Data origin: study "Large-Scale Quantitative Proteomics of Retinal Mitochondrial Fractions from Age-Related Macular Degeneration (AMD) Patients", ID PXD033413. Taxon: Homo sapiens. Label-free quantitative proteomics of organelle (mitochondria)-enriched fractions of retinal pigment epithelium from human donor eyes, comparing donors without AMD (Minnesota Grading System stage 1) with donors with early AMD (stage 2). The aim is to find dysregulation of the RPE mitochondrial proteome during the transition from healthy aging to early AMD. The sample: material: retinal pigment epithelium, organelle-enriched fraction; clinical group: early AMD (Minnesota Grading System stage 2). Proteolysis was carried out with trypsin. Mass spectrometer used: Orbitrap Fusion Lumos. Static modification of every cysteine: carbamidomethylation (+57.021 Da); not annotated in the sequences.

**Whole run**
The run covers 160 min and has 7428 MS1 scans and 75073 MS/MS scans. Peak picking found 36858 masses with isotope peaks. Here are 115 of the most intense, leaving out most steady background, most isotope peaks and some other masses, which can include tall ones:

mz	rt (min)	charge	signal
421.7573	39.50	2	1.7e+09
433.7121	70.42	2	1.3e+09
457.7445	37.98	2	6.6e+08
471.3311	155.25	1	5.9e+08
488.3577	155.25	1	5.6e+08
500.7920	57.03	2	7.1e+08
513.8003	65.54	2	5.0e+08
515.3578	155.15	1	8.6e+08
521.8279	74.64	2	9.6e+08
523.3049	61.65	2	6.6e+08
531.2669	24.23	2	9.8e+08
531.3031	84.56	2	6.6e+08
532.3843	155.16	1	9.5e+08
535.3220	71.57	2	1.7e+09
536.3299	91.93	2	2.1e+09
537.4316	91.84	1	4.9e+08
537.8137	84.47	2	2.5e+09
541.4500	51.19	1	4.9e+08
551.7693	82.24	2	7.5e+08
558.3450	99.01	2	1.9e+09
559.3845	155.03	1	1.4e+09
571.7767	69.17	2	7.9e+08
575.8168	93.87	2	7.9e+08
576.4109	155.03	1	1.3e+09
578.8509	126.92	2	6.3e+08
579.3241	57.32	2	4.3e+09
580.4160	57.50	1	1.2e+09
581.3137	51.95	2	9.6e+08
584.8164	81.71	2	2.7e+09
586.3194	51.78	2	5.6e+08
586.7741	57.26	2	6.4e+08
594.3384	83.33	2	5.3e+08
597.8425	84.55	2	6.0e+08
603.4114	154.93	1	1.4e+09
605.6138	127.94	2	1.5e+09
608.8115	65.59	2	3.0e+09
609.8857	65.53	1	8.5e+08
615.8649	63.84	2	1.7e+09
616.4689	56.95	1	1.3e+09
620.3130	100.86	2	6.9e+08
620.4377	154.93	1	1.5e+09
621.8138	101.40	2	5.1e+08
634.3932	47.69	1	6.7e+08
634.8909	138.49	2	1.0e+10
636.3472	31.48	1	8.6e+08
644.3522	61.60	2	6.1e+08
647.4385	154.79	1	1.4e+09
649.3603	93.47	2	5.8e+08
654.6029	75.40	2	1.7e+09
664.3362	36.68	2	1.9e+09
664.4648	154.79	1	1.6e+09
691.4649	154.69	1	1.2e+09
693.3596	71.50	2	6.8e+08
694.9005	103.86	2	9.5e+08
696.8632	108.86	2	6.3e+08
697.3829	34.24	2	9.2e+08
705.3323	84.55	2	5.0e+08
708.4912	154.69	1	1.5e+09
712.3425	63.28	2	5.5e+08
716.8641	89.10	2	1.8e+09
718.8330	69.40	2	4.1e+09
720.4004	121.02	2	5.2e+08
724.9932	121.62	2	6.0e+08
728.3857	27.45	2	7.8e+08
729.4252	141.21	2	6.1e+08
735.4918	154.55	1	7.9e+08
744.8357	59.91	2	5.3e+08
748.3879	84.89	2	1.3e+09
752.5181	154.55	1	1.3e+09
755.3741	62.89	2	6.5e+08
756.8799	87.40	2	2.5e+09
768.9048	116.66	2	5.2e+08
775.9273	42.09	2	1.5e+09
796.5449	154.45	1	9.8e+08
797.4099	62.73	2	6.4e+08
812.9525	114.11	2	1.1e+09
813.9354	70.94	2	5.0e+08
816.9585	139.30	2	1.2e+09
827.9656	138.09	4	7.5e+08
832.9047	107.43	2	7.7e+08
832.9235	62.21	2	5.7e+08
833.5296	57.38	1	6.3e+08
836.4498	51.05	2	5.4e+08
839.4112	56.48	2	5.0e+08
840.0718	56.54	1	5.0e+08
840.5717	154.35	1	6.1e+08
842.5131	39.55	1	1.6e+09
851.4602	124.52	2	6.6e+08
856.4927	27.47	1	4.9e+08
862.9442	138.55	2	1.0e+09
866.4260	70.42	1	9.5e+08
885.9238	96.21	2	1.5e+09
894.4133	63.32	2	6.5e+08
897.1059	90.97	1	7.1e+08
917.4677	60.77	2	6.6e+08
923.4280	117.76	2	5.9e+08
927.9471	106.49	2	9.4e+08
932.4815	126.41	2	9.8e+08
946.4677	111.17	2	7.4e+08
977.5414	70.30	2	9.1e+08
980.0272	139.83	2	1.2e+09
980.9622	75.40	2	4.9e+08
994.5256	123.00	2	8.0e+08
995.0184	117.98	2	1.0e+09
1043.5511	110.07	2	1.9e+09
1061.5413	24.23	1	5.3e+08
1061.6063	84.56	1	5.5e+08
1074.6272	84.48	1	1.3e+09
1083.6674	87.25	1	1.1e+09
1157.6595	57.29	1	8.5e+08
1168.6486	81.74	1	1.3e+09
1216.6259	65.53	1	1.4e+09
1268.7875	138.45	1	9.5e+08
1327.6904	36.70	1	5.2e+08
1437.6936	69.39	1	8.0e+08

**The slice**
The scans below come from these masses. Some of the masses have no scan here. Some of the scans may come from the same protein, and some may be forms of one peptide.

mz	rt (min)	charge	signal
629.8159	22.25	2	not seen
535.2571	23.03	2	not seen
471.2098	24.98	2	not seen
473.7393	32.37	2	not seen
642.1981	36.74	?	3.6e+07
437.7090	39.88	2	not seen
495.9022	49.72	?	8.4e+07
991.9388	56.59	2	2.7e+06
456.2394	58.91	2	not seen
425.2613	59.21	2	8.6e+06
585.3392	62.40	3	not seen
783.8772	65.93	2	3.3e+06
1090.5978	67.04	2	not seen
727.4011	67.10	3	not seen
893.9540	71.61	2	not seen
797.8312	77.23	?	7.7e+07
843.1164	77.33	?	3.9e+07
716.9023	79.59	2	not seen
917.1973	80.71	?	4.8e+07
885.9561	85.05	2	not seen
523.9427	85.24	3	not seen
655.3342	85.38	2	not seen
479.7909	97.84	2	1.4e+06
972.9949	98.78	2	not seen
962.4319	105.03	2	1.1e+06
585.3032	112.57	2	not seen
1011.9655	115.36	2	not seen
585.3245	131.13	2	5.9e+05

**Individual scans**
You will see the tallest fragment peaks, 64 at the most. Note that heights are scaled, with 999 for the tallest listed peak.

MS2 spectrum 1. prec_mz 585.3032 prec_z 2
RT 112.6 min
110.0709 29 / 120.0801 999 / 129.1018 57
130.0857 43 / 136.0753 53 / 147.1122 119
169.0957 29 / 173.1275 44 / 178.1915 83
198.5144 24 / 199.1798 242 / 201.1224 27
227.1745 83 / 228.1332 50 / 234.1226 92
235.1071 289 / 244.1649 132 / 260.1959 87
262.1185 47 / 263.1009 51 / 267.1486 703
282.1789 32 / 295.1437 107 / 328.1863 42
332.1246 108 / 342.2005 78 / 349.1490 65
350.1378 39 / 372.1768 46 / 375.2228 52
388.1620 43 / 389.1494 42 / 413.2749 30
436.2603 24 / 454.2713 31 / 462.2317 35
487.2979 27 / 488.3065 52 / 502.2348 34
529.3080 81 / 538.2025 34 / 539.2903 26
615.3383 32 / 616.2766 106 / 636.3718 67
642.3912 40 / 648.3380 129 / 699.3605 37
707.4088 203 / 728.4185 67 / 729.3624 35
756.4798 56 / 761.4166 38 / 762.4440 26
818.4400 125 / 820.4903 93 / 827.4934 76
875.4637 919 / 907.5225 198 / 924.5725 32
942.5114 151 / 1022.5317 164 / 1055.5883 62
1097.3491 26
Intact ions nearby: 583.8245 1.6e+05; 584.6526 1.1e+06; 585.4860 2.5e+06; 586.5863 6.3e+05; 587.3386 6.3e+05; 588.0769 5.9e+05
Proposed peptide: FFGGLCLDIK
How sure: secure, 99%
Runners-up: nothing close
From: Electrogenic sodium bicarbonate cotransporter 4 (SLC4A5, Q9BY07)
Peak assignments: {"y1": 147.1122, "y2": 260.1959, "y3": 375.2228, "y4": 488.3065, "y5": 648.3380, "y6": 761.4166, "y7": 818.4400, "y8": 875.4637, "y9": 1022.5317, "b2": 295.1437, "y1-H2O": 129.1018, "y1-NH3": 130.0857, "a2": 267.1486, "int. GGL": 228.1332, "int. FGG": 262.1185, "int. GGLC": 388.1620, "int. CLD": 389.1494, "int. LCLD": 502.2348, "imm F": 120.0801}
Likely interfering peptide: ILDVLEEIPK [z=2] - b2 227.1745, y2 244.1649, b3 342.2005, y6 728.4185, y8 942.5114, y9 1055.5883

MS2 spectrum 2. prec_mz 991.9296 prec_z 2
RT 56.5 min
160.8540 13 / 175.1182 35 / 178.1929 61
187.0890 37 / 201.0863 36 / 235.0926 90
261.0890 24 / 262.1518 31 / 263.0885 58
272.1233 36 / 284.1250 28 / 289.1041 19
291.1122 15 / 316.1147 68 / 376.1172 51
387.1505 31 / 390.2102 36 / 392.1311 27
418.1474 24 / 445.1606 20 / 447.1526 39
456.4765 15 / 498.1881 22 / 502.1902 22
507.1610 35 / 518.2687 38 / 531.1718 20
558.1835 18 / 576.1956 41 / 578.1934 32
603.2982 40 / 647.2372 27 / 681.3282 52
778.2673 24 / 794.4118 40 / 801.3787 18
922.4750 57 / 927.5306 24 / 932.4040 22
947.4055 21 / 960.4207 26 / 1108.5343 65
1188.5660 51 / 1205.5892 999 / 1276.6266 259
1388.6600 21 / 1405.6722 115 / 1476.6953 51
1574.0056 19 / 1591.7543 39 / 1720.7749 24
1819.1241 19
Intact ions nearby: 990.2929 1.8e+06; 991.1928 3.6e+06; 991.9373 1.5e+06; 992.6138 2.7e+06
Proposed peptide: MMEDAEAPGEQLYQQSR
How sure: secure, 99%
Runners-up: nothing close
From: Isoform 2 of UPF0449 protein C19orf25 (C19orf25, Q9UFG5-2) (or a close relative)
Peak assignments: {"y1": 175.1182, "y2": 262.1518, "y3": 390.2102, "y4": 518.2687, "y5": 681.3282, "y6": 794.4118, "y7": 922.4750, "y9": 1108.5343, "y10": 1205.5892, "y10++": 603.2982, "y11": 1276.6266, "y12": 1405.6722, "y13": 1476.6953, "y14": 1591.7543, "y15": 1720.7749, "b2": 263.0885, "b3": 392.1311, "b4": 507.1610, "b5": 578.1934, "b7": 778.2673, "y10-NH3": 1188.5660, "y12-NH3": 1388.6600, "a2": 235.0926, "int. AE": 201.0863, "int. ME": 261.0890, "int. AEA": 272.1233, "int. PGE": 284.1250, "int. EDA": 316.1147, "int. MED": 376.1172, "int. DAEA": 387.1505, "int. MEDA": 447.1526}

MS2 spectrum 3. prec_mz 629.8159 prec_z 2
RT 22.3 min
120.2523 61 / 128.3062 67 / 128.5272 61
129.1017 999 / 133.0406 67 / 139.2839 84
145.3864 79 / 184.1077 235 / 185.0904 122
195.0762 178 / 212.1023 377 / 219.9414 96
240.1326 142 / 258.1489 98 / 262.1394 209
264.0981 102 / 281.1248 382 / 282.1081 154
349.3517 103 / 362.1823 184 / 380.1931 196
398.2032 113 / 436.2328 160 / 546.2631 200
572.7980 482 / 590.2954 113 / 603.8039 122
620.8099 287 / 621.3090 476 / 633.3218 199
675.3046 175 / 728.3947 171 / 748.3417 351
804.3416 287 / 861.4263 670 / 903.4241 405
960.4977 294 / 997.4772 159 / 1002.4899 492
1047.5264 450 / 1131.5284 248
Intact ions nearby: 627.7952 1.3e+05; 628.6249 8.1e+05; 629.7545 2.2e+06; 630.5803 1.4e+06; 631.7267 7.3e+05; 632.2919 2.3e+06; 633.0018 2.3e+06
Proposed peptide: NPSVIDKQDKD
How sure: secure, 99%
Runners-up: nothing close
From: Complex I assembly factor TIMMDC1, mitochondrial (TIMMDC1, Q9NPL8)
Peak assignments: {"y2": 262.1394, "y5": 633.3218, "y6": 748.3417, "y7": 861.4263, "y8": 960.4977, "y9": 1047.5264, "y10++": 572.7980, "b2": 212.1023, "b4": 398.2032, "b9": 997.4772, "b2-NH3": 195.0762, "b3-H2O": 281.1248, "b3-NH3": 282.1081, "b4-H2O": 380.1931, "a2": 184.1077, "parent-H2O++": 620.8099, "parent-NH3++": 621.3090, "int. PS": 185.0904}

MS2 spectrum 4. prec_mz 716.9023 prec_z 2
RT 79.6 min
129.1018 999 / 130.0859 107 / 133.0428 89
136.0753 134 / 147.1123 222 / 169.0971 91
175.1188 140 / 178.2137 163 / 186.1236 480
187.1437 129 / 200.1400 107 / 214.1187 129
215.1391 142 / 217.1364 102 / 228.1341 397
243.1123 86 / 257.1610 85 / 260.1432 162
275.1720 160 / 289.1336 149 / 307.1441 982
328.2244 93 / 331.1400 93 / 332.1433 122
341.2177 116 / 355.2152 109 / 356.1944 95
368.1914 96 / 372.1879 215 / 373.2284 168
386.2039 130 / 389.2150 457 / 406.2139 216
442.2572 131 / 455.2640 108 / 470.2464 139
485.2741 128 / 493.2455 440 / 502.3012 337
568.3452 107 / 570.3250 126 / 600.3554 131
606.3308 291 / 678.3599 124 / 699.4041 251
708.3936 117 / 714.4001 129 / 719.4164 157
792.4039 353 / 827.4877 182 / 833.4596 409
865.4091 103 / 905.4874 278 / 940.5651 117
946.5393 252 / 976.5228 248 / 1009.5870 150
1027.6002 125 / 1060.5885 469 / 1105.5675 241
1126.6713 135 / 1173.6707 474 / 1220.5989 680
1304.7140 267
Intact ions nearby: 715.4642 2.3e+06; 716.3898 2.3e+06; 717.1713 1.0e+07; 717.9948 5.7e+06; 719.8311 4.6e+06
Proposed peptide: KMININILSVCK
How sure: secure, 99%
Runners-up: nothing close
From: Very-long-chain 3-oxoacyl-CoA reductase (HSD17B12, Q53GQ0)
Peak assignments: {"y1": 147.1123, "y2": 307.1441, "y3": 406.2139, "y4": 493.2455, "y5": 606.3308, "y6": 719.4164, "y7": 833.4596, "y8": 946.5393, "y9": 1060.5885, "y10": 1173.6707, "y11": 1304.7140, "b2": 260.1432, "b3": 373.2284, "b5": 600.3554, "b6": 714.4001, "b7": 827.4877, "b8": 940.5651, "b9": 1027.6002, "b10": 1126.6713, "y1-H2O": 129.1018, "y1-NH3": 130.0859, "y2-H2O": 289.1336, "b3-H2O": 355.2152, "b4-NH3": 470.2464, "b9-H2O": 1009.5870, "parent-NH3++": 708.3936, "int. IN-CO": 200.1400, "int. IN": 228.1341, "int. INI": 341.2177, "int. ININ": 455.2640, "imm C(cam)": 133.0428}

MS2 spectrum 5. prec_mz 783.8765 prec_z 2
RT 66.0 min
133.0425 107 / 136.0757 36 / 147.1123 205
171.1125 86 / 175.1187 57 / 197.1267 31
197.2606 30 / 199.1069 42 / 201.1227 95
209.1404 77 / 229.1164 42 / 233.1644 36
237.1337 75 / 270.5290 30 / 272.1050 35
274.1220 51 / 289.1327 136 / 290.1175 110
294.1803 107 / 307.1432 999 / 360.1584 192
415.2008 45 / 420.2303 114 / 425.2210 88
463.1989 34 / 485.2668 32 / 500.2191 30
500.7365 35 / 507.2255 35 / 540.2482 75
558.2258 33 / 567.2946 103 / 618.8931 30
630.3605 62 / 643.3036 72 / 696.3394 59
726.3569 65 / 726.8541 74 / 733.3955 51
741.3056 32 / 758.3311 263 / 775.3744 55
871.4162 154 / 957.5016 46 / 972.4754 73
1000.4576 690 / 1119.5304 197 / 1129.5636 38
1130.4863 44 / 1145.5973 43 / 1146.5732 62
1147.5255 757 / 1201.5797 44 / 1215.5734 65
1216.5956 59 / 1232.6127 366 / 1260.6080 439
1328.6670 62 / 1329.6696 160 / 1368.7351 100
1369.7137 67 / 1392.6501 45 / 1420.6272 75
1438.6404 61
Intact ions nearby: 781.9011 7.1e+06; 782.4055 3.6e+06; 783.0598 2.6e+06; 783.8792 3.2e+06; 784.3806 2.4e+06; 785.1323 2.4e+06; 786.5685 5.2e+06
Proposed peptide: DIEREDIEFICK
How sure: secure, 99%
Runners-up: nothing close
From: T-complex protein 1 subunit delta (CCT4, P50991)
Peak assignments: {"y1": 147.1123, "y2": 307.1432, "y3": 420.2303, "y4": 567.2946, "y5": 696.3394, "y11++": 726.3569, "b2": 229.1164, "b5": 643.3036, "b6": 758.3311, "b7": 871.4162, "b8": 1000.4576, "b8++": 500.7365, "b9": 1147.5255, "b10": 1260.6080, "b11": 1420.6272, "y2-H2O": 289.1327, "y2-NH3": 290.1175, "b6-NH3": 741.3056, "b9-NH3": 1130.4863, "a2": 201.1227, "a9": 1119.5304, "a10": 1232.6127, "a11": 1392.6501, "int. IC": 274.1220, "imm C(cam)": 133.0425, "y11++ 13C": 726.8541}

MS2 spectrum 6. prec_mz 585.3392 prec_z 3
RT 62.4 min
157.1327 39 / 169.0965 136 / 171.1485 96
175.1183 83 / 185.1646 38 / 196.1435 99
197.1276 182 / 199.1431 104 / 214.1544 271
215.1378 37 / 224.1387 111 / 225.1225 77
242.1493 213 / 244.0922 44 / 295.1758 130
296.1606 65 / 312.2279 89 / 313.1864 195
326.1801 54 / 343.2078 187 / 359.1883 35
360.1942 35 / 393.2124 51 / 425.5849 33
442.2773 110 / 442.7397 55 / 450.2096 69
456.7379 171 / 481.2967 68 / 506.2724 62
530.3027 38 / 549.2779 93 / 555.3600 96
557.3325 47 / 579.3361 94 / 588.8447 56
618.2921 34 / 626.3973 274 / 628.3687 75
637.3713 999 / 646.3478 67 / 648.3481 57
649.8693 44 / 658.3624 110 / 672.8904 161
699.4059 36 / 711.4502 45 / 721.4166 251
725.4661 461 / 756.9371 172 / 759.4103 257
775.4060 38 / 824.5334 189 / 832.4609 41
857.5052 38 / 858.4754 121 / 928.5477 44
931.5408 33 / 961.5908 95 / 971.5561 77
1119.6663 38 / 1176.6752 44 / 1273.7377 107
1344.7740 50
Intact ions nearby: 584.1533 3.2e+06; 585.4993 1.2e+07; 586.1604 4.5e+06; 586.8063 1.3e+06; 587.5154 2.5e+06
Proposed peptide: QLAPAPGGTHVVALVPAR
How sure: secure, 99%
Runners-up: nothing close
From: WD repeat-containing protein 81 (WDR81, Q562E7)
Peak assignments: {"y1": 175.1183, "y3": 343.2078, "y4": 442.2773, "y5": 555.3600, "y6": 626.3973, "y7": 725.4661, "y8": 824.5334, "y9": 961.5908, "y9++": 481.2967, "y11": 1119.6663, "y12": 1176.6752, "y12++": 588.8447, "y13": 1273.7377, "y13++": 637.3713, "y14": 1344.7740, "y14++": 672.8904, "y15++": 721.4166, "y16++": 756.9371, "b2": 242.1493, "b3": 313.1864, "y3-NH3": 326.1801, "y13-H2O++": 628.3687, "b2-H2O": 224.1387, "b2-NH3": 225.1225, "b3-H2O": 295.1758, "b3-NH3": 296.1606, "b4-NH3": 393.2124, "b9-H2O": 775.4060, "b10-H2O++": 456.7379, "b11-H2O++": 506.2724, "a2": 214.1544, "parent-H2O+++": 579.3361, "int. AP": 169.0965, "int. VP": 197.1276, "int. PGGTH": 450.2096, "int. PGGTHV": 549.2779}
Likely interfering peptide: VVLVTGAGAGLGR [z=2] - b2 199.1431, b3 312.2279, y6 530.3027, y8 658.3624, y9 759.4103, y10 858.4754, y11 971.5561

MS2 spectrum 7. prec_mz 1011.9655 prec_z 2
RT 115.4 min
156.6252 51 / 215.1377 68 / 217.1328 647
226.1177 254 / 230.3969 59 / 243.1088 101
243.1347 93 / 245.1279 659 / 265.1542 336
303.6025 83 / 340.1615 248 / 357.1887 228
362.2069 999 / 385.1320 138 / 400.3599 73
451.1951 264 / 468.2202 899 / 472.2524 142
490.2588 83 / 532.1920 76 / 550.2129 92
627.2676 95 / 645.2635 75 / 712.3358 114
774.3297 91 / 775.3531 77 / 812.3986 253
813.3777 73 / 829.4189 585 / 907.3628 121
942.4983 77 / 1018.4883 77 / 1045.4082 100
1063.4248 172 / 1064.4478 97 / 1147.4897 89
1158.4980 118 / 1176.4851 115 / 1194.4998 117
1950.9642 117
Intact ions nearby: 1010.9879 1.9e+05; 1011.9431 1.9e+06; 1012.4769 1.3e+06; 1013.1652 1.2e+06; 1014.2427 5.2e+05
Proposed peptide: LEDGTEFDSSLPQNQPFV
How sure: probable, 90%
Runners-up: nothing close
From: Peptidyl-prolyl cis-trans isomerase FKBP2 (FKBP2, P26885)
Peak assignments: {"y2": 265.1542, "y3": 362.2069, "y4": 490.2588, "y7": 829.4189, "y8": 942.4983, "b2": 243.1347, "b6": 645.2635, "b8": 907.3628, "b11": 1194.4998, "y4-H2O": 472.2524, "y7-NH3": 812.3986, "b6-H2O": 627.2676, "b7-H2O": 774.3297, "b10-H2O": 1063.4248, "b11-H2O": 1176.4851, "a2": 215.1377, "int. PF-CO": 217.1328, "int. PQ": 226.1177, "int. QN": 243.1088, "int. PF": 245.1279, "int. PQN": 340.1615, "int. PQNQ": 468.2202, "int. PQNQPF": 712.3358}

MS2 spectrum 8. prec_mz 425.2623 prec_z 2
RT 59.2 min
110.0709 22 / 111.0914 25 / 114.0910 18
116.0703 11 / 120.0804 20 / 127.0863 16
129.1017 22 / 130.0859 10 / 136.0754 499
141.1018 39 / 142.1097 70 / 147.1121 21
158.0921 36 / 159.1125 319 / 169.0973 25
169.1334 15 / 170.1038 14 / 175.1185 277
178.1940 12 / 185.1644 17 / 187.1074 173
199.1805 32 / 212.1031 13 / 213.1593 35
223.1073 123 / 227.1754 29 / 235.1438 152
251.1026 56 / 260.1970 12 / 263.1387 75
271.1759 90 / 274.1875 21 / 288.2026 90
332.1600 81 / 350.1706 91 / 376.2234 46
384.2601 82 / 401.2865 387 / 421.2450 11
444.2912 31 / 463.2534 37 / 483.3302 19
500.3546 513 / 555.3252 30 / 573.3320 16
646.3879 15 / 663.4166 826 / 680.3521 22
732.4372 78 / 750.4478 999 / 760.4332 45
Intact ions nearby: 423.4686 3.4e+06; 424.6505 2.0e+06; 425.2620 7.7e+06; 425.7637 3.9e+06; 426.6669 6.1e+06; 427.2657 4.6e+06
Proposed peptide: VSYVLLR
How sure: secure, 98%
Runners-up: nothing close
From: Electrogenic sodium bicarbonate cotransporter 4 (SLC4A5, Q9BY07) (or a close relative)
Peak assignments: {"y1": 175.1185, "y2": 288.2026, "y3": 401.2865, "y4": 500.3546, "y5": 663.4166, "y6": 750.4478, "b2": 187.1074, "b3": 350.1706, "y1-NH3": 158.0921, "y2-NH3": 271.1759, "y3-NH3": 384.2601, "y4-NH3": 483.3302, "y5-NH3": 646.3879, "y6-H2O": 732.4372, "b2-H2O": 169.0973, "b3-H2O": 332.1600, "a2": 159.1125, "int. VL-CO": 185.1644, "int. LL-CO": 199.1805, "int. VL": 213.1593, "int. SY-CO": 223.1073, "int. LL": 227.1754, "int. YV-CO": 235.1438, "int. SY": 251.1026, "int. YV": 263.1387, "int. YVL": 376.2234, "int. SYVL": 463.2534, "imm Y": 136.0754}

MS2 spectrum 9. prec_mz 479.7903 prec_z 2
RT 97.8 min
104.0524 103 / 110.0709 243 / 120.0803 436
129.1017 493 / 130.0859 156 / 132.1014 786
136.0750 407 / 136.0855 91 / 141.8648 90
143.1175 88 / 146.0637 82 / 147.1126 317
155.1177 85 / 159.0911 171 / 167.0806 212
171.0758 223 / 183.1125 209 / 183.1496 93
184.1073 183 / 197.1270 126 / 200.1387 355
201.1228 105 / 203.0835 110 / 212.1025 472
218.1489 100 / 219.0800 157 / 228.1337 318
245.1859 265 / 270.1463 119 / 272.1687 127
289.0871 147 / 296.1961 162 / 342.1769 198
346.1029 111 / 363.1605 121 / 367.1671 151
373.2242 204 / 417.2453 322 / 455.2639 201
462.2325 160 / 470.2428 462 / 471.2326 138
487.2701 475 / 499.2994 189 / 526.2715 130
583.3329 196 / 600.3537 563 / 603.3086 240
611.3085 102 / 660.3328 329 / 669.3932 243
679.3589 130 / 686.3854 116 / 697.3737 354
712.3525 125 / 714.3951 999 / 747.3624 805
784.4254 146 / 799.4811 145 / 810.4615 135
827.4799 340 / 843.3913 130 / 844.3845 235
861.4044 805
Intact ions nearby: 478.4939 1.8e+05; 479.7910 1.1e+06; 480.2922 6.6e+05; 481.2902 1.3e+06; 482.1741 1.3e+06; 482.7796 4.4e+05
Compared with scan 4, the neutral mass is about 474.22 Da lighter. Recurring here: scan 4's b3, b5, b6 and b7. Shifted by that mass: that scan's y5 to 132.1014 (y1 here), y6 to 245.1859 (y2 here).
Proposed peptide: KMININIL
How sure: secure, 98%
Runners-up: nothing close
From: Very-long-chain 3-oxoacyl-CoA reductase (HSD17B12, Q53GQ0)
Peak assignments: {"y1": 132.1014, "y2": 245.1859, "b3": 373.2242, "b4": 487.2701, "b5": 600.3537, "b6": 714.3951, "b7": 827.4799, "b4-NH3": 470.2428, "b6-NH3": 697.3737, "a7": 799.4811, "int. NIN": 342.1769, "int. ININ": 455.2639, "imm M": 104.0524}

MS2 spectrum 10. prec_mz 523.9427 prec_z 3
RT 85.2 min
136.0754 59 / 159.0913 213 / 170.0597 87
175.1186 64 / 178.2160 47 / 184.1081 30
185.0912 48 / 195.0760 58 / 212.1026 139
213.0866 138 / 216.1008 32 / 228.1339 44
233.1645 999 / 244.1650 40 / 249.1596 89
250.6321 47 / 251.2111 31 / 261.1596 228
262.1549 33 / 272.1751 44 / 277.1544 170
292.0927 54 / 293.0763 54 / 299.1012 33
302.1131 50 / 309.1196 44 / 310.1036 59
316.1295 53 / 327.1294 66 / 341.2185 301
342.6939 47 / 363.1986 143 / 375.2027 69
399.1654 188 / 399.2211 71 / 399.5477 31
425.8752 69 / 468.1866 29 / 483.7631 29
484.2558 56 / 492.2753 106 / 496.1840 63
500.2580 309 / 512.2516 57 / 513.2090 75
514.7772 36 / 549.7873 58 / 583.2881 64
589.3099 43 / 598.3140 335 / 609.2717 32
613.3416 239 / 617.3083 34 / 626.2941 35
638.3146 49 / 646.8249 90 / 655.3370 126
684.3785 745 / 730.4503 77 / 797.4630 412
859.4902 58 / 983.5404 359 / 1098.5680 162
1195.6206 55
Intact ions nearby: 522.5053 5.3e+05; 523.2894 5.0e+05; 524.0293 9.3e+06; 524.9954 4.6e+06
Proposed peptide: FINPDWIALHTSR
How sure: secure, 99%
Runners-up: nothing close
From: Dolichyl pyrophosphate Man9GlcNAc2 alpha-1,3-glucosyltransferase (ALG6, Q9Y672)
Peak assignments: {"y1": 175.1186, "y3": 363.1986, "y4": 500.2580, "y4++": 250.6321, "y5": 613.3416, "y6": 684.3785, "y6++": 342.6939, "y7": 797.4630, "y8": 983.5404, "y8++": 492.2753, "y9": 1098.5680, "y9++": 549.7873, "y10": 1195.6206, "y10++": 598.3140, "y11++": 655.3370, "b2": 261.1596, "b3": 375.2027, "y8-NH3++": 483.7631, "y10-H2O++": 589.3099, "y11-NH3++": 646.8249, "a2": 233.1645, "int. NP-CO": 184.1081, "int. PD-CO": 185.0912, "int. NP": 212.1026, "int. PD": 213.0866, "int. IN": 228.1339, "int. DW": 302.1131, "int. NPD": 327.1294, "int. PDW": 399.1654, "int. PDWI": 512.2516, "int. NPDW": 513.2090, "int. PDWIA": 583.2881, "imm W": 159.0913}

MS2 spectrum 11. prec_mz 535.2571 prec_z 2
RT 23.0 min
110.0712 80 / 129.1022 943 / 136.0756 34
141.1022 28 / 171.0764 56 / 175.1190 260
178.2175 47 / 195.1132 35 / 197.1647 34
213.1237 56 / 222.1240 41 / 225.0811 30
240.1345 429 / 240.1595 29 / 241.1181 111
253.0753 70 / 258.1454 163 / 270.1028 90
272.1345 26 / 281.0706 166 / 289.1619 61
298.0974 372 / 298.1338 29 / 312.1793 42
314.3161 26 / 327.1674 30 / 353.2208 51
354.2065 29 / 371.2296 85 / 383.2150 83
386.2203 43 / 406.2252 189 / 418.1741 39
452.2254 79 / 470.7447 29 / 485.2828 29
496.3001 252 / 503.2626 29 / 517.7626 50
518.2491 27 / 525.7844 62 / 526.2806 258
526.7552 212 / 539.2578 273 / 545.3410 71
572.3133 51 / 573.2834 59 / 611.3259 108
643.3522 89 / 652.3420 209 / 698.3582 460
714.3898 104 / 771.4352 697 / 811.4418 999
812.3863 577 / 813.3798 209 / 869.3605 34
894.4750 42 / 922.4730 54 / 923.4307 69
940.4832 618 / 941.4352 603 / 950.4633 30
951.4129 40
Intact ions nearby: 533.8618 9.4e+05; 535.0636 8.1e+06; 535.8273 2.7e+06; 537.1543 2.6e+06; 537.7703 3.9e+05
Proposed peptide: KECLSYGGR
How sure: secure, 99%
Runners-up: nothing close
From: Electrogenic sodium bicarbonate cotransporter 4 (SLC4A5, Q9BY07)
Peak assignments: {"y1": 175.1190, "y3": 289.1619, "y4": 452.2254, "y5": 539.2578, "y6": 652.3420, "b2": 258.1454, "b3": 418.1741, "y3-NH3": 272.1345, "b2-H2O": 240.1345, "b2-NH3": 241.1181, "imm Y": 136.0756}
Likely interfering peptide: KELSDIAHR [z=2] - y2 312.1793, b3 371.2296, y3 383.2150, y4 496.3001, y5 611.3259, y6 698.3582, y7 811.4418, y8 940.4832

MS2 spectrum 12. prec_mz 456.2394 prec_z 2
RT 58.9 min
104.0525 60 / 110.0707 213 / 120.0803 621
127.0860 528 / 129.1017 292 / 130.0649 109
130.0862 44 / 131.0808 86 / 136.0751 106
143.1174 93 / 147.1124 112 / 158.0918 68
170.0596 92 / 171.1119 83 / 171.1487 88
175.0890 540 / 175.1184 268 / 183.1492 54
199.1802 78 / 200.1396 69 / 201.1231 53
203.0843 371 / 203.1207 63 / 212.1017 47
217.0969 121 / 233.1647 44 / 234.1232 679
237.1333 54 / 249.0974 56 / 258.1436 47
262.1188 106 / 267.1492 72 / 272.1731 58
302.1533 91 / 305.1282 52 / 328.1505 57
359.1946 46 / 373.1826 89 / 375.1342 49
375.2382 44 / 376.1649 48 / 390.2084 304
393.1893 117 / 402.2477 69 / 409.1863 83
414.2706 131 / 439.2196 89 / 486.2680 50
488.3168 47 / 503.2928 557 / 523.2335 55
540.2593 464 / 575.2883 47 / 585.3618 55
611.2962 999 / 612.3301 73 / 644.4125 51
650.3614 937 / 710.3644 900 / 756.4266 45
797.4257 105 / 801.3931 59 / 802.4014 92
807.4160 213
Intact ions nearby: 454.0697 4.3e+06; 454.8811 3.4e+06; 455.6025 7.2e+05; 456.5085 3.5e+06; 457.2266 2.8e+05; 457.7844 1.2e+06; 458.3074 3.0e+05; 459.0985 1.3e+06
Proposed peptide: NFFLTNR
How sure: favoured, 75%
Runners-up: nothing close
Peak assignments: {"y1": 175.1184, "y3": 390.2084, "y4": 503.2928, "y5": 650.3614, "y6": 797.4257, "b2": 262.1188, "b3": 409.1863, "y1-NH3": 158.0918, "y3-NH3": 373.1826, "y4-NH3": 486.2680, "a2": 234.1232, "imm F": 120.0803}
Likely interfering peptide: AMVAFSMR [z=2] - b2 203.0843, b3 302.1533, y3 393.1893, y4 540.2593, y5 611.2962, y6 710.3644

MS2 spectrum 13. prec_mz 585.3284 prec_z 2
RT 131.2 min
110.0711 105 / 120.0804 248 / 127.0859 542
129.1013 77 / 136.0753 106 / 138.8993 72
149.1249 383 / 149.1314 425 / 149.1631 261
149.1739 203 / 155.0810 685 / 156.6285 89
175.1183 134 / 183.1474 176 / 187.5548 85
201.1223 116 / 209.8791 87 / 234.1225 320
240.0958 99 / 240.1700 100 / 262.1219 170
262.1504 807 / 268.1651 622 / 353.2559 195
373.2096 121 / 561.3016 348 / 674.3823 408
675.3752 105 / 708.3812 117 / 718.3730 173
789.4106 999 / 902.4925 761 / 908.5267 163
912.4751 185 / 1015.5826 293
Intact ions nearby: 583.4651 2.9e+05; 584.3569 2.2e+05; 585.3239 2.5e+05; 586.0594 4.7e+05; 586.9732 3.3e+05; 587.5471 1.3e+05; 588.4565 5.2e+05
Proposed peptide: GPLLDILADSR
How sure: secure, 99%
Runners-up: nothing close
From: Mannosyl-oligosaccharide glucosidase (MOGS, Q13724)
Peak assignments: {"y1": 175.1183, "y2": 262.1504, "y5": 561.3016, "y6": 674.3823, "y7": 789.4106, "y8": 902.4925, "y9": 1015.5826, "b2": 155.0810, "b3": 268.1651, "a2": 127.0859, "a3": 240.1700}

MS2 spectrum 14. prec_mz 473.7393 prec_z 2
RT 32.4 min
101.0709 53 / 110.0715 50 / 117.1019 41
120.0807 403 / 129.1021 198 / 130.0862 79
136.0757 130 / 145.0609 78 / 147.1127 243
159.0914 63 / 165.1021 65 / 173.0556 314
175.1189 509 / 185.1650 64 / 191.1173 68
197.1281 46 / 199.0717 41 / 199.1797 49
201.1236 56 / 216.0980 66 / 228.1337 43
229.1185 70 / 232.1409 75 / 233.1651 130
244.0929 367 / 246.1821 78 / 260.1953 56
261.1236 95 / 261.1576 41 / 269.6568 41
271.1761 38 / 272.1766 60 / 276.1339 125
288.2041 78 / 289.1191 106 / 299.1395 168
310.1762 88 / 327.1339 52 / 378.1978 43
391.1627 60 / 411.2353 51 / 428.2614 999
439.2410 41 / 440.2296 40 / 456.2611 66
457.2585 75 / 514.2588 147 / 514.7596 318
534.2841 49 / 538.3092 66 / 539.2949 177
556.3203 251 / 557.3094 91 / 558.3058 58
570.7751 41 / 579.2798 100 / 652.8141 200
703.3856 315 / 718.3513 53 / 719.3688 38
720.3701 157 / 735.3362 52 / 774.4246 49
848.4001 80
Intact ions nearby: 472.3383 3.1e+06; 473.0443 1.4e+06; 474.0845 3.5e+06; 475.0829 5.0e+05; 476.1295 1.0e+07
Proposed peptide: DGAFQPVGR
How sure: secure, 99%
Runners-up: nothing close
From: Chondroadherin-like protein (CHADL, Q6NUI6)
Peak assignments: {"y1": 175.1189, "y2": 232.1409, "y4": 428.2614, "y5": 556.3203, "y6": 703.3856, "y7": 774.4246, "b2": 173.0556, "b3": 244.0929, "b4": 391.1627, "y4-NH3": 411.2353, "y5-NH3": 539.2949, "a2": 145.0609, "a3": 216.0980, "int. PV": 197.1281, "int. FQ": 276.1339, "imm Q": 101.0709, "imm F": 120.0807}

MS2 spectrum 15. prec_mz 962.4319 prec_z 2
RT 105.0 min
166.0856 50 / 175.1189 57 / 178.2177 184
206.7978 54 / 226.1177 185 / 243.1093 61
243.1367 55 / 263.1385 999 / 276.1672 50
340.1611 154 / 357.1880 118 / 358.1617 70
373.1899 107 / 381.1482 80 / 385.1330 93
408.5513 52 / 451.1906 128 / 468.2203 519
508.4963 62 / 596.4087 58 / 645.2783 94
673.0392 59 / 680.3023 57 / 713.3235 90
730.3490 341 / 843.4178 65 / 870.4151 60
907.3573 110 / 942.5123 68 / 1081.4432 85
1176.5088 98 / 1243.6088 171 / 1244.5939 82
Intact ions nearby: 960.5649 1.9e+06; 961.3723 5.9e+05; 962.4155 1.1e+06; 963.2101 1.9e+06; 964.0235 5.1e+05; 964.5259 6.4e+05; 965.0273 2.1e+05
Relative to scan 7, this peptide measures about 99.07 Da lighter. The peaks in common include that scan's b2, b6 and b8. Moved by the same mass: that scan's y2 to 166.0856 (y1 here), y3 to 263.1385 (y2 here), y7 to 730.3490 (y6 here).
Proposed peptide: LEDGTEFDSSLPQNQPF
How sure: secure, 99%
Runners-up: nothing close
From: Peptidyl-prolyl cis-trans isomerase FKBP2 (FKBP2, P26885)
Peak assignments: {"y1": 166.0856, "y2": 263.1385, "y6": 730.3490, "b2": 243.1367, "b3": 358.1617, "b6": 645.2783, "b8": 907.3573, "b10": 1081.4432, "y3-H2O": 373.1899, "y6-NH3": 713.3235, "b11-H2O": 1176.5088, "int. PQ": 226.1177, "int. QN": 243.1093, "int. PQN": 340.1611, "int. PQNQ": 468.2203}

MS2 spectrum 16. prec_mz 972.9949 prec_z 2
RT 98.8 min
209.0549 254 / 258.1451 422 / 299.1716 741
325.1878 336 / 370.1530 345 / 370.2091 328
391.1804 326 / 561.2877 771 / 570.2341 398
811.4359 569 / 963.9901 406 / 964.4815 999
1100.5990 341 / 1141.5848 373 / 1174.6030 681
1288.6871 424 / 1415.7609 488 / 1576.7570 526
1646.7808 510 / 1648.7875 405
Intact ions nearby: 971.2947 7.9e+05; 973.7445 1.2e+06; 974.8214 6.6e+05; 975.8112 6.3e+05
Proposed peptide: QGLACGALSLYHIAVDEK
How sure: probable, 90%
Runners-up: nothing close
From: WD repeat-containing protein 81 (WDR81, Q562E7)
Peak assignments: {"y3": 391.1804, "y5": 561.2877, "y7": 811.4359, "y10": 1174.6030, "y13": 1415.7609, "b3": 299.1716, "b4": 370.2091, "y2-H2O": 258.1451, "b6-NH3": 570.2341, "parent-H2O++": 963.9901, "parent-NH3++": 964.4815}

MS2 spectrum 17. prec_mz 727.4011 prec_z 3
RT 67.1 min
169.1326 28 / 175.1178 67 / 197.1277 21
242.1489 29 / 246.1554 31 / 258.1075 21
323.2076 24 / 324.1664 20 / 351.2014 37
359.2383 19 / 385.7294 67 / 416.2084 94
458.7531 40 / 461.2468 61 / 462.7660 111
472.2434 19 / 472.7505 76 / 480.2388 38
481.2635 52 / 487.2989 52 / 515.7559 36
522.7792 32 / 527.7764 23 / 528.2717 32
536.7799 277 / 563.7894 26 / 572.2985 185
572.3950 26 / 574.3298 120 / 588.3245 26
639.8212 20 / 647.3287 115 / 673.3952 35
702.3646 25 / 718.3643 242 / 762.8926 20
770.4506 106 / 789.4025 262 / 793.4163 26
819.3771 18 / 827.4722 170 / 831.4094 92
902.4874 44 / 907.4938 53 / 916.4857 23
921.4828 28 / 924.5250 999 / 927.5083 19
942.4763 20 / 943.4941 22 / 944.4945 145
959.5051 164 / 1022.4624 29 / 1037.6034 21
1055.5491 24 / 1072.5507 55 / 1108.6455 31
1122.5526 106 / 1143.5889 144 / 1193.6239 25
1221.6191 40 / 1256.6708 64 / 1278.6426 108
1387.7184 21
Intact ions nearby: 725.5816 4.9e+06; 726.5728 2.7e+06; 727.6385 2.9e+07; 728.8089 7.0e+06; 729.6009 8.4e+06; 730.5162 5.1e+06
Proposed peptide: LSLHHNELQALPGPVLSQAR
How sure: secure, 99%
Runners-up: nothing close
From: Chondroadherin-like protein (CHADL, Q6NUI6)
Peak assignments: {"y1": 175.1178, "y2": 246.1554, "y4": 461.2468, "y5": 574.3298, "y6": 673.3952, "y7": 770.4506, "y7++": 385.7294, "y8": 827.4722, "y9": 924.5250, "y9++": 462.7660, "y10": 1037.6034, "y11": 1108.6455, "b5": 588.3245, "b6": 702.3646, "b7": 831.4094, "b7++": 416.2084, "b8": 944.4945, "b8++": 472.7505, "b9": 1072.5507, "b9++": 536.7799, "b10": 1143.5889, "b10++": 572.2985, "b11": 1256.6708, "y9-NH3": 907.4938, "b9-H2O++": 527.7764, "b9-NH3++": 528.2717, "b10-NH3++": 563.7894, "b18-NH3++": 959.5051, "int. PV-CO": 169.1326, "int. PV": 197.1277, "int. LQ": 242.1489, "int. PGPV": 351.2014}
Likely interfering peptide: AGESVLVHGASGGVGLAACQIAR [z=3] - b3 258.1075, y3 359.2383, y4 487.2989, y5 647.3287, y6 718.3643, y7 789.4025, b8 793.4163, y8 902.4874, b10 921.4828, b13 1122.5526, b14 1221.6191, b15 1278.6426

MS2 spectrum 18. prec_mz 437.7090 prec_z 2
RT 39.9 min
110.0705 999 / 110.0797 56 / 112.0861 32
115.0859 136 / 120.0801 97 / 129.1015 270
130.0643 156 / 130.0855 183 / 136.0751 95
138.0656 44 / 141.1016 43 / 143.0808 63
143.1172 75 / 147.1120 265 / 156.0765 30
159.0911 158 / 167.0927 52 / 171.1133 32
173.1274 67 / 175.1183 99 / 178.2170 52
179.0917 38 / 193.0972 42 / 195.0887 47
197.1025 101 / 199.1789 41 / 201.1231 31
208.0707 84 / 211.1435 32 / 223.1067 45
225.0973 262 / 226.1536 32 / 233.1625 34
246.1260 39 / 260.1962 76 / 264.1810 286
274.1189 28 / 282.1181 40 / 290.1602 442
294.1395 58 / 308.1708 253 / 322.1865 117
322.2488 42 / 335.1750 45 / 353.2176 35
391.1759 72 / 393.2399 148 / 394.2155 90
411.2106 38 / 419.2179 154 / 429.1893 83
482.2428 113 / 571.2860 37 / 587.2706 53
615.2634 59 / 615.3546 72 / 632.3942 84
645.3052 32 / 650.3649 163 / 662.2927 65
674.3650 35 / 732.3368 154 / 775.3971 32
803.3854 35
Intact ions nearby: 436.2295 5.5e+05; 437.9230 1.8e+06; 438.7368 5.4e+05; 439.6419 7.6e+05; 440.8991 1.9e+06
Proposed peptide: AASYFGMK
How sure: secure, 99%
Runners-up: nothing close
From: Sphingosine-1-phosphate lyase 1 (SGPL1, O95470)
Peak assignments: {"y1": 147.1120, "y3": 335.1750, "y4": 482.2428, "y5": 645.3052, "y6": 732.3368, "y7": 803.3854, "b2": 143.0808, "y1-H2O": 129.1015, "y1-NH3": 130.0855, "a2": 115.0859, "parent-NH3++": 429.1893, "imm F": 120.0801, "imm Y": 136.0751}

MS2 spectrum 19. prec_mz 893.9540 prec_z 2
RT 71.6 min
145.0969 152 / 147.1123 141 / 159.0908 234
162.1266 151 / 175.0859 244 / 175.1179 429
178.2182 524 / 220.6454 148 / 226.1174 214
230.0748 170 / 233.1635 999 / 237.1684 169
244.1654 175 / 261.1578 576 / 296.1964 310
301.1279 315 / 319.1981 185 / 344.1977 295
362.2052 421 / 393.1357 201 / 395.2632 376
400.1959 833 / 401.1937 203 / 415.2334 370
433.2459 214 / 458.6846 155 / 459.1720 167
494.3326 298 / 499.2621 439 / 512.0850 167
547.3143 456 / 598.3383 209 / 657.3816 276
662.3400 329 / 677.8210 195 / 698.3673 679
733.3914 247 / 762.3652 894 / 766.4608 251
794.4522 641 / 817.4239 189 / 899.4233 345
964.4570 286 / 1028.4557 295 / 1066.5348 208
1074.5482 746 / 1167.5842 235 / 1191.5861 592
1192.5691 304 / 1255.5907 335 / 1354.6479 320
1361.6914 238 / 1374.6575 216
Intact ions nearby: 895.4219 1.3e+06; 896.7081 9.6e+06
Proposed peptide: FLTAVNLEHPEM(ox)LEK
How sure: secure, 99%
Runners-up: nothing close
From: Glutathione S-transferase kappa 1 (GSTK1, Q9Y2Q3)
Peak assignments: {"y1": 147.1123, "y6": 762.3652, "y7": 899.4233, "y8": 1028.4557, "y10": 1255.5907, "y11": 1354.6479, "b2": 261.1578, "b3": 362.2052, "b4": 433.2459, "y6-CH4SO": 698.3673, "y10-CH4SO": 1191.5861, "y12-CH4SO": 1361.6914, "b3-H2O": 344.1977, "b4-H2O": 415.2334, "a2": 233.1635}

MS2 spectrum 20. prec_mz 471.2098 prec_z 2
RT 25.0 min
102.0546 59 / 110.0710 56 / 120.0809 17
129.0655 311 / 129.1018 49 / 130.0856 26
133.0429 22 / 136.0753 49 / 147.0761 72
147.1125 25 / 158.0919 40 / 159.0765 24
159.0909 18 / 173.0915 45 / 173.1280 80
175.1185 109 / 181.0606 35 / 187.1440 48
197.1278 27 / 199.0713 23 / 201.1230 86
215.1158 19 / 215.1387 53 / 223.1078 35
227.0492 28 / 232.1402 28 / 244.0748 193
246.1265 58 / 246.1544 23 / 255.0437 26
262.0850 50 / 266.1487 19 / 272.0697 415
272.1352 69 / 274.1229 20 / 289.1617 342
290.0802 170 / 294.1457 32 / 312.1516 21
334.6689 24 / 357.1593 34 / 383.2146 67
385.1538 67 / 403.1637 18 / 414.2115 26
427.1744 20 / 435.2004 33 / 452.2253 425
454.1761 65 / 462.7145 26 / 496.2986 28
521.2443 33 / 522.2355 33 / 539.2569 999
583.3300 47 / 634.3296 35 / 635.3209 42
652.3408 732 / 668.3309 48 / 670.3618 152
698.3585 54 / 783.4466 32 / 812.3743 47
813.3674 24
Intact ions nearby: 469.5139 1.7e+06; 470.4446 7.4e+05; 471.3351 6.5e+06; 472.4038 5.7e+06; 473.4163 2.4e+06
Against scan 11, this peptide measures about 128.09 Da lighter. The peaks in common include that scan's y1, y3, y4, y5 and y6. Shifted by that mass: that scan's b3 to 290.0802 (b2 here).
Proposed peptide: ECLSYGGR
How sure: secure, 99%
Runners-up: nothing close
From: Electrogenic sodium bicarbonate cotransporter 4 (SLC4A5, Q9BY07)
Peak assignments: {"y1": 175.1185, "y2": 232.1402, "y3": 289.1617, "y4": 452.2253, "y5": 539.2569, "y6": 652.3408, "y7": 812.3743, "b2": 290.0802, "b3": 403.1637, "y1-NH3": 158.0919, "y2-NH3": 215.1158, "y3-NH3": 272.1352, "y4-NH3": 435.2004, "y5-H2O": 521.2443, "y5-NH3": 522.2355, "y6-H2O": 634.3296, "b2-H2O": 272.0697, "b3-H2O": 385.1538, "a1": 102.0546, "a2": 262.0850, "int. LS-CO": 173.1280, "int. LS": 201.1230, "int. CL-CO": 246.1265, "int. CL": 274.1229, "imm C(cam)": 133.0429, "imm Y": 136.0753}

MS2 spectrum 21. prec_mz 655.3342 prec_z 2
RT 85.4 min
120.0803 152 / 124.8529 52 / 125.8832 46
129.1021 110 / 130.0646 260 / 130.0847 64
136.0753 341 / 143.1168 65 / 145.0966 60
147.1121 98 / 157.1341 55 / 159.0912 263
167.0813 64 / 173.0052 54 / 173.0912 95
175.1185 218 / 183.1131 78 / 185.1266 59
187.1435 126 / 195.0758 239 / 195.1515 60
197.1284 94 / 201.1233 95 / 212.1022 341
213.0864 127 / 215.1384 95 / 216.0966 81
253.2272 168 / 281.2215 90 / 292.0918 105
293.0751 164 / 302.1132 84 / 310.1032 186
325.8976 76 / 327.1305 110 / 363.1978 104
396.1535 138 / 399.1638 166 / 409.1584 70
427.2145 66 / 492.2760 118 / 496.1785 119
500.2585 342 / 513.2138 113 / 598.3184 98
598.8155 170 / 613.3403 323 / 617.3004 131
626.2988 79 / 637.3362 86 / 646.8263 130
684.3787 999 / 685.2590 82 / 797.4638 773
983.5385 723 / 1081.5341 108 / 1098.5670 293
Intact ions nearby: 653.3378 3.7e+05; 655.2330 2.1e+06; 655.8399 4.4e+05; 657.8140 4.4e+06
Relative to scan 10, this peptide measures about 260.15 Da lighter. The peaks in common include that scan's y4, y5, y6, y7, y8, y8++, y9 and y10++.
Proposed peptide: NPDWIALHTSR
How sure: secure, 99%
Runners-up: nothing close
From: Dolichyl pyrophosphate Man9GlcNAc2 alpha-1,3-glucosyltransferase (ALG6, Q9Y672)
Peak assignments: {"y1": 175.1185, "y3": 363.1978, "y4": 500.2585, "y5": 613.3403, "y6": 684.3787, "y7": 797.4638, "y8": 983.5385, "y8++": 492.2760, "y9": 1098.5670, "y10++": 598.3184, "b2": 212.1022, "b3": 327.1305, "b4": 513.2138, "b5": 626.2988, "y9-NH3": 1081.5341, "b2-NH3": 195.0758, "b3-NH3": 310.1032, "b4-NH3": 496.1785, "parent-NH3++": 646.8263, "int. IA-CO": 157.1341, "int. IA": 185.1266, "int. PD": 213.0864, "int. DW": 302.1132, "int. PDW": 399.1638, "imm W": 159.0912}

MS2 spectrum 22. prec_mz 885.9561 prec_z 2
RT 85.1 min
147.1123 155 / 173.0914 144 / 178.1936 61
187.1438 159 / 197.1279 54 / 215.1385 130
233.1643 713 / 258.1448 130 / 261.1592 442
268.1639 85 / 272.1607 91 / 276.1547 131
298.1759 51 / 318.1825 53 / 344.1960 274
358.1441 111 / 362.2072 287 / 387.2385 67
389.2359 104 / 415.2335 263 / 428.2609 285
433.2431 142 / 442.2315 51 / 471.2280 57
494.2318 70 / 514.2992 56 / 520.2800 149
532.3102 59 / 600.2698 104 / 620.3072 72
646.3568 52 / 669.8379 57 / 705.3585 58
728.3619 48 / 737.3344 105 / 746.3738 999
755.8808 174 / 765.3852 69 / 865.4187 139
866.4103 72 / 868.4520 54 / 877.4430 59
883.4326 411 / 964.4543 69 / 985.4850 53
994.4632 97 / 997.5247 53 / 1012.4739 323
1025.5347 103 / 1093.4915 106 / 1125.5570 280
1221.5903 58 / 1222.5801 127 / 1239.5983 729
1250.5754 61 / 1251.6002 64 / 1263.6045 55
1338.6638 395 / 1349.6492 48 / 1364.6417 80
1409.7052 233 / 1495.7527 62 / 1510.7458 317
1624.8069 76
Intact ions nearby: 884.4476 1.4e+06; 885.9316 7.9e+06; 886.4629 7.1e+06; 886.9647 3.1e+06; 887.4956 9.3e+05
Against scan 19, this peptide measures about 16.00 Da lighter. The peaks in common include scan 19's b2, b3, b4 and y1. Moved by the same mass: scan 19's y6 to 746.3738, y7 to 883.4326, y8 to 1012.4739, y10 to 1239.5983, y11 to 1338.6638.
Proposed peptide: FLTAVNLEHPEMLEK
How sure: secure, 99%
Runners-up: nothing close
From: Glutathione S-transferase kappa 1 (GSTK1, Q9Y2Q3)
Peak assignments: {"y1": 147.1123, "y2": 276.1547, "y3": 389.2359, "y4": 520.2800, "y6": 746.3738, "y7": 883.4326, "y8": 1012.4739, "y9": 1125.5570, "y10": 1239.5983, "y10++": 620.3072, "y11": 1338.6638, "y11++": 669.8379, "y12": 1409.7052, "y12++": 705.3585, "y13": 1510.7458, "y13++": 755.8808, "b2": 261.1592, "b3": 362.2072, "b4": 433.2431, "b5": 532.3102, "b6": 646.3568, "b9": 1025.5347, "b13": 1495.7527, "b14": 1624.8069, "y2-H2O": 258.1448, "y6-H2O": 728.3619, "y7-H2O": 865.4187, "y7-NH3": 866.4103, "y8-H2O": 994.4632, "y10-H2O": 1221.5903, "y10-NH3": 1222.5801, "b3-H2O": 344.1960, "b4-H2O": 415.2335, "b5-H2O": 514.2992, "a2": 233.1643, "parent-NH3++": 877.4430, "int. TA": 173.0914, "int. LT-CO": 187.1438, "int. LT-H2O": 197.1279, "int. LT": 215.1385, "int. TAV": 272.1607, "int. PEM": 358.1441, "int. PEML": 471.2280, "int. NLEH": 494.2318, "int. PEMLE": 600.2698}

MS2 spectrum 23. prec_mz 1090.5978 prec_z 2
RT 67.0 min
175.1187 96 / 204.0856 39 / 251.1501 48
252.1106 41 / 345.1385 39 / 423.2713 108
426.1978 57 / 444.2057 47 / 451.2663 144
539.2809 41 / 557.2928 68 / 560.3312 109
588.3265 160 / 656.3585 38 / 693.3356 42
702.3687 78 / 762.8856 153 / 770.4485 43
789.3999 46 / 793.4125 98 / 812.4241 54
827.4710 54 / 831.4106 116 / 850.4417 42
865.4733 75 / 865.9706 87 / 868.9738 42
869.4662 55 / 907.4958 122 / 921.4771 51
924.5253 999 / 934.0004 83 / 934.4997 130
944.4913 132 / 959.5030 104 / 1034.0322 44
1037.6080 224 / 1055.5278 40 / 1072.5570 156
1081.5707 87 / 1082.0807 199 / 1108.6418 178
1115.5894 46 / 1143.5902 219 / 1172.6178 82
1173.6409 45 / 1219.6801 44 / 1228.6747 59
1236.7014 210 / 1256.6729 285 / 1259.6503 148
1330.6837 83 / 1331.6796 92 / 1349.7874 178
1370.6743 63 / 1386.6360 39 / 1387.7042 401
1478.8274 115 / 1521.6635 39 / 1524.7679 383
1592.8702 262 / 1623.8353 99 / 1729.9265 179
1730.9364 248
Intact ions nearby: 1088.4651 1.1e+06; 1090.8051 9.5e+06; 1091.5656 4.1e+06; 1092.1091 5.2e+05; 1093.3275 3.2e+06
The same neutral mass as scan 17, at another charge and at about the same time. Recurring here: scan 17's b10, b11, y1, y7, y8, y9, y10 and y11.
Proposed peptide: LSLHHNELQALPGPVLSQAR
How sure: secure, 99%
Runners-up: nothing close
From: Chondroadherin-like protein (CHADL, Q6NUI6)
Peak assignments: {"y1": 175.1187, "y7": 770.4485, "y8": 827.4710, "y9": 924.5253, "y10": 1037.6080, "y11": 1108.6418, "y12": 1236.7014, "y13": 1349.7874, "y14": 1478.8274, "y15": 1592.8702, "y16": 1729.9265, "y16++": 865.4733, "y17++": 934.0004, "b4": 451.2663, "b5": 588.3265, "b6": 702.3687, "b7": 831.4106, "b8": 944.4913, "b9": 1072.5570, "b10": 1143.5902, "b11": 1256.6729, "y9-NH3": 907.4958, "y12-NH3": 1219.6801, "b9-NH3": 1055.5278, "b18-NH3++": 959.5030, "a4": 423.2713, "a5": 560.3312, "a10": 1115.5894, "a11": 1228.6747, "parent-NH3++": 1082.0807, "int. LH": 251.1501, "int. HN": 252.1106, "y16++ 13C": 865.9706, "y17++ 13C": 934.4997, "y16 13C": 1730.9364}
Likely interfering peptide: AGESVLVHGASGGVGLAACQIAR [z=2] - b4 345.1385, b5 444.2057, b6 557.2928, b7 656.3585, y7 789.3999, b9 850.4417, b10 921.4771, y12 1172.6178, y13 1259.6503, y14 1330.6837, y15 1387.7042, y16 1524.7679, y17 1623.8353

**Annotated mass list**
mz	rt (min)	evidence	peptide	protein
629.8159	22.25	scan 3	NPSVIDKQDKD	TIMMDC1
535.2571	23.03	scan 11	KECLSYGGR	SLC4A5
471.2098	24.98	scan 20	ECLSYGGR	SLC4A5
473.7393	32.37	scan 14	DGAFQPVGR	CHADL
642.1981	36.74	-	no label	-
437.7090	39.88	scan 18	AASYFGMK	SGPL1
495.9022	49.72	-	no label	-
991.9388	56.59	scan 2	MMEDAEAPGEQLYQQSR	C19orf25 (or a close relative)
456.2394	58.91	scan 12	NFFLTNR (uncertain)	-
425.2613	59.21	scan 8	VSYVLLR	SLC4A5 (or a close relative)
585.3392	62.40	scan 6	QLAPAPGGTHVVALVPAR	WDR81
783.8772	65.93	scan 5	DIEREDIEFICK	CCT4
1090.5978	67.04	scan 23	LSLHHNELQALPGPVLSQAR	CHADL
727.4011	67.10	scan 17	LSLHHNELQALPGPVLSQAR	CHADL
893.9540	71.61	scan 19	FLTAVNLEHPEM(ox)LEK	GSTK1
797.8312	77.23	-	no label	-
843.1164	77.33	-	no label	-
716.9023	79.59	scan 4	KMININILSVCK	HSD17B12
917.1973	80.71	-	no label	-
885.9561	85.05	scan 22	FLTAVNLEHPEMLEK	GSTK1
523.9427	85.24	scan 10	FINPDWIALHTSR	ALG6
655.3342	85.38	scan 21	NPDWIALHTSR	ALG6
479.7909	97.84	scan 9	KMININIL	HSD17B12
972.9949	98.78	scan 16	QGLACGALSLYHIAVDEK	WDR81
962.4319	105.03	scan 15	LEDGTEFDSSLPQNQPF	FKBP2
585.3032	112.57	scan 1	FFGGLCLDIK	SLC4A5
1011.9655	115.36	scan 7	LEDGTEFDSSLPQNQPFV	FKBP2
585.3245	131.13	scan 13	GPLLDILADSR	MOGS

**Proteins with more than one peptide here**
- Scans 1, 8, 11 and 20: 4 peptides of Electrogenic sodium bicarbonate cotransporter 4 (SLC4A5, Q9BY07). These scans cover residues 208-214, 494-503 and 723-731 of its 1137 residues. 1 of the peptides could also come from a close relative.
- Scans 4 and 9: 2 peptides of Very-long-chain 3-oxoacyl-CoA reductase (HSD17B12, Q53GQ0). These scans cover residues 156-167 of its 312 residues.
- Scans 6 and 16: 2 peptides of WD repeat-containing protein 81 (WDR81, Q562E7). These scans cover residues 44-61 and 277-294 of its 1941 residues.
- Scans 7 and 15: 2 peptides of Peptidyl-prolyl cis-trans isomerase FKBP2 (FKBP2, P26885). These scans cover residues 60-77 of its 142 residues.
- Scans 10 and 21: 2 peptides of Dolichyl pyrophosphate Man9GlcNAc2 alpha-1,3-glucosyltransferase (ALG6, Q9Y672). These scans cover residues 89-101 of its 507 residues.
- Scans 14, 17 and 23: 2 peptides of Chondroadherin-like protein (CHADL, Q6NUI6). These scans cover residues 211-230 and 610-618 of its 762 residues.